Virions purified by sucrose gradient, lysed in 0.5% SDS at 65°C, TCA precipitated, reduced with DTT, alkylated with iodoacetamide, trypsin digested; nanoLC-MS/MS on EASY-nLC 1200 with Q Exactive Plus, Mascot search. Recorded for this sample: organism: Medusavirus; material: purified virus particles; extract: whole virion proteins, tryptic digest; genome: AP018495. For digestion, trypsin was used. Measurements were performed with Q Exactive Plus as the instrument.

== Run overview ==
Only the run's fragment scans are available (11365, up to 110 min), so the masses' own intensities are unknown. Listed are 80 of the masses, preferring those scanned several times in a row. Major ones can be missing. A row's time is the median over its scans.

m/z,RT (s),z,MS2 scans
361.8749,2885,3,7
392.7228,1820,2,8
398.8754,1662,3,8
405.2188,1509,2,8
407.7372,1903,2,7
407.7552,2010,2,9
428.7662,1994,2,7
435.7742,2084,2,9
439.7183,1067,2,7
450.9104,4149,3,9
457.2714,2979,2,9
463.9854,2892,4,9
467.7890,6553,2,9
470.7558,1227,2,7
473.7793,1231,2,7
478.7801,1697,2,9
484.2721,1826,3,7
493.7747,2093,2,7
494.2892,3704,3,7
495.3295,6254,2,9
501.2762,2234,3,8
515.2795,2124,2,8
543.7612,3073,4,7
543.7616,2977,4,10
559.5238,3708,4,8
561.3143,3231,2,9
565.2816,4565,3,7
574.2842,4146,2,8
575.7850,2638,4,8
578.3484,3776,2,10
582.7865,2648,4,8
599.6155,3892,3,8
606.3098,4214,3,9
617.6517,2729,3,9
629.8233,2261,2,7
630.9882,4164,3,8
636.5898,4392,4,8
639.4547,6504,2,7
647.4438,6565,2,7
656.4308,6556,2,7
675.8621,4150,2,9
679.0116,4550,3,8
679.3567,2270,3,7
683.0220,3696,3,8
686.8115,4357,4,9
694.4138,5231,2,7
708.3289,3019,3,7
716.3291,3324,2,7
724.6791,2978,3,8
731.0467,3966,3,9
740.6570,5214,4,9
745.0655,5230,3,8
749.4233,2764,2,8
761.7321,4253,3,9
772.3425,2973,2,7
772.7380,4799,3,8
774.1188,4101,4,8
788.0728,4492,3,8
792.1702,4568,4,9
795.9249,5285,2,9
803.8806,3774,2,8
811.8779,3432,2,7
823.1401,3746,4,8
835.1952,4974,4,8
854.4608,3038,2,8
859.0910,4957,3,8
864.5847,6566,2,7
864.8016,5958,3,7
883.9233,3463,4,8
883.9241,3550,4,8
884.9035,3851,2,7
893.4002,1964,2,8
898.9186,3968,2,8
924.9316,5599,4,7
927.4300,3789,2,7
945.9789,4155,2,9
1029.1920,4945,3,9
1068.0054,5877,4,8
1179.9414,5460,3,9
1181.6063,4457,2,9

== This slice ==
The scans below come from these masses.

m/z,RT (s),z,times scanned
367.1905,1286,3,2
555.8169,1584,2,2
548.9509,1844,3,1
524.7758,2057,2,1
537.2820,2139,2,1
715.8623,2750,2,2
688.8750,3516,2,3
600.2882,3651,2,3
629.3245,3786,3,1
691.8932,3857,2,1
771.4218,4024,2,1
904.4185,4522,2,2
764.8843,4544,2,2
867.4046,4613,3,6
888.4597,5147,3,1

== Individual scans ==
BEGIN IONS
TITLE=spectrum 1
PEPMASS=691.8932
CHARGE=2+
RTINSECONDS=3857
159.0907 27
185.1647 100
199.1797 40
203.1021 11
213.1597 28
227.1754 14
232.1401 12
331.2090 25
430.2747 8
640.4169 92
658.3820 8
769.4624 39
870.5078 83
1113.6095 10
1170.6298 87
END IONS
Assignments: 232.1401 -> y2, 331.2090 -> y3, 430.2747 -> y4, 640.4169 -> y6, 769.4624 -> y7, 870.5078 -> y8, 1113.6095 -> y10, 1170.6298 -> y11, 213.1597 -> b2, 185.1647 -> a2, 159.0907 -> imm(W)
Assignment: LVGGWTEPIVVGR (prob. 99%)

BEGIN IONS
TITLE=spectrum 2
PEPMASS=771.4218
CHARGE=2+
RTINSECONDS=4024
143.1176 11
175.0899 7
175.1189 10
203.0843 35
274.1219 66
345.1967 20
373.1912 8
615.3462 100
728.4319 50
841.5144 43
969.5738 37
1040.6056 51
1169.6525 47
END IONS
Assignments: 175.1189 -> y1, 615.3462 -> y5, 728.4319 -> y6, 841.5144 -> y7, 969.5738 -> y8, 1040.6056 -> y9, 1169.6525 -> y10, 203.0843 -> b2, 274.1219 -> b3, 373.1912 -> b4, 175.0899 -> a2, 345.1967 -> a4
Assignment: MAAVEAQLLPETLR (prob. 99%)

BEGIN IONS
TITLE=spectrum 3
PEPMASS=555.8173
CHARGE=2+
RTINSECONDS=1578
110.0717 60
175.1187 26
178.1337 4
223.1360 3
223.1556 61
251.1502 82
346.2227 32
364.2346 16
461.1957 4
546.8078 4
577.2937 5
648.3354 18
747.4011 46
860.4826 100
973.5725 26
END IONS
Assignments: 175.1187 -> y1, 577.2937 -> y5, 648.3354 -> y6, 747.4011 -> y7, 860.4826 -> y8, 973.5725 -> y9, 251.1502 -> b2, 364.2346 -> b3, 461.1957 -> y4-17, 346.2227 -> b3-18, 223.1556 -> a2, 546.8078 -> parent-18^2, 110.0717 -> imm(H)
Assignment: HLIVAVTSDR (prob. 99%)

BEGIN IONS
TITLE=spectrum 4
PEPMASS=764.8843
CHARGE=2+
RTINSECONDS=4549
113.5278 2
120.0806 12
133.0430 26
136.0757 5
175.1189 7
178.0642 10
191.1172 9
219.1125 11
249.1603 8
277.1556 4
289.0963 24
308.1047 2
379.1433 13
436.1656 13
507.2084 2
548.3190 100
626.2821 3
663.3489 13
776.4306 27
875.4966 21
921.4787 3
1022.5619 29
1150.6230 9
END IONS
Assignments: 175.1189 -> y1, 548.3190 -> y4, 663.3489 -> y5, 776.4306 -> y6, 875.4966 -> y7, 1022.5619 -> y8, 1150.6230 -> y9, 219.1125 -> b2, 379.1433 -> b3, 191.1172 -> a2, 249.1603 -> IY-28 internal, 277.1556 -> IY internal, 289.0963 -> C(cam)Q internal, 308.1047 -> FC(cam) internal, 436.1656 -> FC(cam)Q internal, 120.0806 -> imm(F), 133.0430 -> imm(C(cam)), 136.0757 -> imm(Y)
Assignment: AFC(cam)QFVLDPIYR (prob. 99%)

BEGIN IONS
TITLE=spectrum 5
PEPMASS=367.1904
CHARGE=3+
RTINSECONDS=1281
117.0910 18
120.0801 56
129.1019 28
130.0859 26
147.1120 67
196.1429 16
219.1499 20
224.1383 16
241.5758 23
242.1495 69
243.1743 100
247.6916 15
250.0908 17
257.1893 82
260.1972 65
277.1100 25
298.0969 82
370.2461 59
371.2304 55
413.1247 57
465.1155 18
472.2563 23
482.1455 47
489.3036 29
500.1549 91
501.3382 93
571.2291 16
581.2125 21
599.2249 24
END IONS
Assignments: 147.1120 -> y1, 260.1972 -> y2, 501.3382 -> y4, 298.0969 -> b2, 413.1247 -> b3, 500.1549 -> b4, 599.2249 -> b5, 129.1019 -> y1-18, 130.0859 -> y1-17, 243.1743 -> y2-17, 370.2461 -> y3-18, 371.2304 -> y3-17, 482.1455 -> b4-18, 241.5758 -> b4-18^2, 581.2125 -> b5-18, 571.2291 -> a5, 242.1495 -> IQ internal
Assignment: C(cam)HDSVIQIK (prob. 99%)

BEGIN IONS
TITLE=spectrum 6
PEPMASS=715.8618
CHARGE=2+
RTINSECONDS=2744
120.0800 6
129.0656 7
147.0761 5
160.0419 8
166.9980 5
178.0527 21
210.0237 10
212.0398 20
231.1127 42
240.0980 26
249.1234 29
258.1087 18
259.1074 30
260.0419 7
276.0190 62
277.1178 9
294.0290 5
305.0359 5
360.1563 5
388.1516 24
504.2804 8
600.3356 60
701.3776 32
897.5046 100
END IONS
Assignments: 600.3356 -> y5, 701.3776 -> y6, 897.5046 -> y8, 277.1178 -> b2, 504.2804 -> y9-18^2, 259.1074 -> b2-18, 388.1516 -> b3-18, 249.1234 -> a2, 240.0980 -> EQ-18 internal, 258.1087 -> EQ internal, 120.0800 -> imm(F)
Assignment: EFEQPVTPNELK (prob. 90%)

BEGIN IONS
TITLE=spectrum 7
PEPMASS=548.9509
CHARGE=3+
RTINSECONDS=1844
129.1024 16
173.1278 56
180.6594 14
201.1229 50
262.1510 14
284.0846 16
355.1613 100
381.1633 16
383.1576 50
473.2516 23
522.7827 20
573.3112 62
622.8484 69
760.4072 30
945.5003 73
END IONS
Assignments: 760.4072 -> y6, 945.5003 -> y8, 473.2516 -> y8^2, 522.7827 -> y9^2, 573.3112 -> y10^2, 622.8484 -> y11^2, 129.1024 -> y1-18, 284.0846 -> b3-18, 383.1576 -> b4-18, 173.1278 -> VT-28 internal, 201.1229 -> VT internal
Assignment: EGDVVTVGQC(cam)RPLSK (prob. 90%)

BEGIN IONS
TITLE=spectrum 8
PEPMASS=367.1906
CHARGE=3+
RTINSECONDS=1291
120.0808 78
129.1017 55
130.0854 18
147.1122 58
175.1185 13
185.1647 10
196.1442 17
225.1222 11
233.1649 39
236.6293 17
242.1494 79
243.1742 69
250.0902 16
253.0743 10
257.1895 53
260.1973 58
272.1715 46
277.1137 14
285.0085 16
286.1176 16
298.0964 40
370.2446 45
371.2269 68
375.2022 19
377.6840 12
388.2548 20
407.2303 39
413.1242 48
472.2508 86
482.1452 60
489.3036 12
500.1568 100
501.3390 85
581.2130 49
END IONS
Same precursor as scan 5 and at about the same time. Recurring here: scan 5's b2, b3, b4, y1, y2 and y4.
Assignments: 147.1122 -> y1, 260.1973 -> y2, 388.2548 -> y3, 501.3390 -> y4, 298.0964 -> b2, 413.1242 -> b3, 500.1568 -> b4, 129.1017 -> y1-18, 130.0854 -> y1-17, 243.1742 -> y2-17, 370.2446 -> y3-18, 371.2269 -> y3-17, 482.1452 -> b4-18, 581.2130 -> b5-18, 242.1494 -> IQ internal
Assignment: C(cam)HDSVIQIK (prob. 99%)

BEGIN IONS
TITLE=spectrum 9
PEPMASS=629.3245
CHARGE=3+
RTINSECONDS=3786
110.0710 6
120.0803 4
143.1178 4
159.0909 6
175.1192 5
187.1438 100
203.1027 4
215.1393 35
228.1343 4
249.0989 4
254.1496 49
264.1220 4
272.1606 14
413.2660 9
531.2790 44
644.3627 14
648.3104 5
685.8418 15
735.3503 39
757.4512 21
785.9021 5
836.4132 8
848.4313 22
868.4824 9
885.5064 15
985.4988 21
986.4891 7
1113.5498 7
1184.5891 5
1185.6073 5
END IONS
Assignments: 175.1192 -> y1, 648.3104 -> y5, 735.3503 -> y6, 848.4313 -> y7, 985.4988 -> y8, 1113.5498 -> y9, 1184.5891 -> y10, 685.8418 -> y11^2, 785.9021 -> y13^2, 836.4132 -> y14^2, 215.1393 -> b2, 187.1438 -> a2, 203.1027 -> TT internal, 254.1496 -> LSA-18 internal, 272.1606 -> LSA internal, 110.0710 -> imm(H), 159.0909 -> imm(W)
Assignment: TLTTVWAQHLSAEC(cam)LR (prob. 99%)

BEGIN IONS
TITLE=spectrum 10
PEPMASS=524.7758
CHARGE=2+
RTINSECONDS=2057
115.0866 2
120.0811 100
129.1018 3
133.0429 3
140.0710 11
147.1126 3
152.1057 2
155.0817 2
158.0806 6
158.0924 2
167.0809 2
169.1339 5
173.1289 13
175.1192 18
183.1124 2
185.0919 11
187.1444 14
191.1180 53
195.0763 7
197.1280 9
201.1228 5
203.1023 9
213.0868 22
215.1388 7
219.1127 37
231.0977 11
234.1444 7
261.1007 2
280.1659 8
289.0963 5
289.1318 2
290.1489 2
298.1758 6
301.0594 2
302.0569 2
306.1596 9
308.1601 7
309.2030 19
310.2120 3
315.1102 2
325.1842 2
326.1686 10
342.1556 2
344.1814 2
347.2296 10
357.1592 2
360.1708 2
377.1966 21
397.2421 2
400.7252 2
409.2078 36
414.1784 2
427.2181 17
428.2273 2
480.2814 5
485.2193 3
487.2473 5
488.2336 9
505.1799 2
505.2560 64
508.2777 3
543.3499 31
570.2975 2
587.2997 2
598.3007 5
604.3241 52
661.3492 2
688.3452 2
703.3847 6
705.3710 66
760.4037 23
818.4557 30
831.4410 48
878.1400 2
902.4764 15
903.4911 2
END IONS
Assignments: 175.1192 -> y1, 306.1596 -> y2, 377.1966 -> y3, 505.2560 -> y4, 604.3241 -> y5, 705.3710 -> y6, 818.4557 -> y7, 231.0977 -> b2, 344.1814 -> b3, 158.0924 -> y1-17, 289.1318 -> y2-17, 360.1708 -> y3-17, 487.2473 -> y4-18, 488.2336 -> y4-17, 587.2997 -> y5-17, 688.3452 -> y6-17, 400.7252 -> y7-18^2, 902.4764 -> y8-17, 213.0868 -> b2-18, 326.1686 -> b3-18, 427.2181 -> b4-18, 203.1023 -> a2
Assignment: ETLTVQAMR (prob. 99%)

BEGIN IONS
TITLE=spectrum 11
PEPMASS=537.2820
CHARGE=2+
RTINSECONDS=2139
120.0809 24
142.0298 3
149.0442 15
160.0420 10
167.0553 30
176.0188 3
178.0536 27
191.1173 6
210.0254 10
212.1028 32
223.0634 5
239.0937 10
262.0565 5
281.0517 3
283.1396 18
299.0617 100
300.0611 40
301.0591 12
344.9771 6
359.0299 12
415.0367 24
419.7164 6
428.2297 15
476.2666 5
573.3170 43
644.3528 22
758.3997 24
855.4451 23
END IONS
Assignments: 476.2666 -> y4, 573.3170 -> y5, 644.3528 -> y6, 758.3997 -> y7, 855.4451 -> y8, 428.2297 -> y8^2, 419.7164 -> y8-17^2, 191.1173 -> a2, 283.1396 -> APN internal, 120.0809 -> imm(F)
Assignment: FAPNAPVMAR (prob. 99%)

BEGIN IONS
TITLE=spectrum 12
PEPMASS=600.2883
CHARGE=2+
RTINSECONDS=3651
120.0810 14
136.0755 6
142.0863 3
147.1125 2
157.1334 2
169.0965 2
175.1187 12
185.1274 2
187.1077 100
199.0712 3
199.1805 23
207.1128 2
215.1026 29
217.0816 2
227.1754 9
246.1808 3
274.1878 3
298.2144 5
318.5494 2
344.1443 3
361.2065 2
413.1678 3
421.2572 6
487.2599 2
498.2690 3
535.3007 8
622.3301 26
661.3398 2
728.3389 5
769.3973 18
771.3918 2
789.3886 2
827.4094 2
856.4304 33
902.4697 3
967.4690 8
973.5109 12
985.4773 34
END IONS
Assignments: 175.1187 -> y1, 274.1878 -> y2, 421.2572 -> y3, 535.3007 -> y4, 622.3301 -> y5, 769.3973 -> y6, 856.4304 -> y7, 985.4773 -> y8, 215.1026 -> b2, 344.1443 -> b3, 967.4690 -> y8-18, 413.1678 -> b4-18, 187.1077 -> a2, 199.0712 -> ES-18 internal, 217.0816 -> ES internal, 120.0810 -> imm(F)
Assignment: DVESFSNFVR (prob. 99%)

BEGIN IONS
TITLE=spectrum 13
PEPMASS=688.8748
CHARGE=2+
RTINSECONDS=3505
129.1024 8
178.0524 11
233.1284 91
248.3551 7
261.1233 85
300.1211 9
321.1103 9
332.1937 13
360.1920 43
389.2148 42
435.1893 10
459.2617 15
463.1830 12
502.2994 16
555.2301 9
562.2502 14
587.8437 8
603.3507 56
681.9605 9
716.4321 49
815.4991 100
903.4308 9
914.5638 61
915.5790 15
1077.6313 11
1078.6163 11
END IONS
Assignments: 332.1937 -> y3, 389.2148 -> y4, 502.2994 -> y5, 603.3507 -> y6, 716.4321 -> y7, 815.4991 -> y8, 914.5638 -> y9, 1077.6313 -> y10, 587.8437 -> y11^2, 300.1211 -> b3, 463.1830 -> b4, 562.2502 -> b5, 129.1024 -> y1-18, 435.1893 -> a4, 233.1284 -> PY-28 internal, 261.1233 -> PY internal, 360.1920 -> PYV internal, 459.2617 -> PYVV internal
Assignment: SDPYVVLTIGGQK (prob. 99%)

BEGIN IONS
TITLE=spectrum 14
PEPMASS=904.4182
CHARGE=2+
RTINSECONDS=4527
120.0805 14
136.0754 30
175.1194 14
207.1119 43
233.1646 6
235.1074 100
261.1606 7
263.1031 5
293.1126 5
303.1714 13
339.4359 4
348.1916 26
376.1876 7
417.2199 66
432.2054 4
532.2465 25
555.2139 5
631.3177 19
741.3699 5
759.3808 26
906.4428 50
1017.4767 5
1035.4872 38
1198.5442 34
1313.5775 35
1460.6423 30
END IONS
Assignments: 175.1194 -> y1, 417.2199 -> y4, 532.2465 -> y5, 631.3177 -> y6, 759.3808 -> y7, 906.4428 -> y8, 1035.4872 -> y9, 1198.5442 -> y10, 1313.5775 -> y11, 1460.6423 -> y12, 235.1074 -> b2, 348.1916 -> b3, 741.3699 -> y7-18, 1017.4767 -> y9-18, 207.1119 -> a2, 233.1646 -> IF-28 internal, 261.1606 -> IF internal, 263.1031 -> FD internal, 293.1126 -> YE internal, 376.1876 -> IFD internal, 120.0805 -> imm(F), 136.0754 -> imm(Y)
Assignment: YAIFDYEFQVDGGQR (prob. 99%)

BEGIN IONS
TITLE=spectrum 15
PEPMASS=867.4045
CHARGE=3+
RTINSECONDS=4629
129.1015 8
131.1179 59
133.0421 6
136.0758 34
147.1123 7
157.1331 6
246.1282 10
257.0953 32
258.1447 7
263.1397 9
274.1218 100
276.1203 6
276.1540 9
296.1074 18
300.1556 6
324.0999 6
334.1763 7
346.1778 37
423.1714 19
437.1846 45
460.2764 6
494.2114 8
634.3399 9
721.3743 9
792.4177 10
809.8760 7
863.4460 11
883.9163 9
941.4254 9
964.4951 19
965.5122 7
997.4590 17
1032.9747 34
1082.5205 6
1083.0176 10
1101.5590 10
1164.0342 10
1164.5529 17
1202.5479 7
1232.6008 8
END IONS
Assignments: 147.1123 -> y1, 276.1540 -> y2, 460.2764 -> y4, 634.3399 -> y6, 721.3743 -> y7, 792.4177 -> y8, 863.4460 -> y9, 964.4951 -> y10, 1101.5590 -> y11, 1232.6008 -> y12, 809.8760 -> y15^2, 997.4590 -> y18^2, 1032.9747 -> y19^2, 1082.5205 -> y20^2, 1164.0342 -> y21^2, 274.1218 -> b2, 437.1846 -> b3, 129.1015 -> y1-18, 258.1447 -> y2-18, 246.1282 -> a2, 263.1397 -> YV internal, 296.1074 -> C(cam)Y-28 internal, 300.1556 -> ALD internal, 324.0999 -> C(cam)Y internal, 334.1763 -> YVA internal, 423.1714 -> C(cam)YV internal, 133.0421 -> imm(C(cam)), 136.0758 -> imm(Y), 1083.0176 -> y20^2 13C
Assignment: LC(cam)YVALDFEQEMHTAASSSALEK (prob. 99%)

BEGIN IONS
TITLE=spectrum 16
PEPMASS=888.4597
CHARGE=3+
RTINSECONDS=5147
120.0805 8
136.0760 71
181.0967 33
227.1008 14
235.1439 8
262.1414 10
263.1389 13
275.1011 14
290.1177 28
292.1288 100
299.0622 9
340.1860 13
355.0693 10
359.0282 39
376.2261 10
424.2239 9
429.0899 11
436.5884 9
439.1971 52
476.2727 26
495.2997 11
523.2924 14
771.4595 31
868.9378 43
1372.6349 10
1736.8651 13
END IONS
Assignments: 262.1414 -> y2, 476.2727 -> y4, 771.4595 -> y7, 1736.8651 -> y16, 868.9378 -> y16^2, 292.1288 -> b2, 439.1971 -> b3, 275.1011 -> b2-17, 227.1008 -> PE internal, 235.1439 -> YV-28 internal, 263.1389 -> YV internal, 340.1860 -> LPE internal, 424.2239 -> FIY internal, 523.2924 -> FIYV internal, 120.0805 -> imm(F), 136.0760 -> imm(Y)
Assignment: YQFIYVLPELSTDADHPVVTIDK (prob. 90%)

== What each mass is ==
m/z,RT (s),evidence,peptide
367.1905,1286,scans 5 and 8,C(cam)HDSVIQIK
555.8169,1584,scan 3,HLIVAVTSDR
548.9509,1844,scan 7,EGDVVTVGQC(cam)RPLSK
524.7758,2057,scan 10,ETLTVQAMR
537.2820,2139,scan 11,FAPNAPVMAR
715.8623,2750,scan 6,EFEQPVTPNELK
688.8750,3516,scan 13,SDPYVVLTIGGQK
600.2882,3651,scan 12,DVESFSNFVR
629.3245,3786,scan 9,TLTTVWAQHLSAEC(cam)LR
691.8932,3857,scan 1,LVGGWTEPIVVGR
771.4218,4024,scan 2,MAAVEAQLLPETLR
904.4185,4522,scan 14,YAIFDYEFQVDGGQR
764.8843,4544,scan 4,AFC(cam)QFVLDPIYR
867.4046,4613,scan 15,LC(cam)YVALDFEQEMHTAASSSALEK
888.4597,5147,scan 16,YQFIYVLPELSTDADHPVVTIDK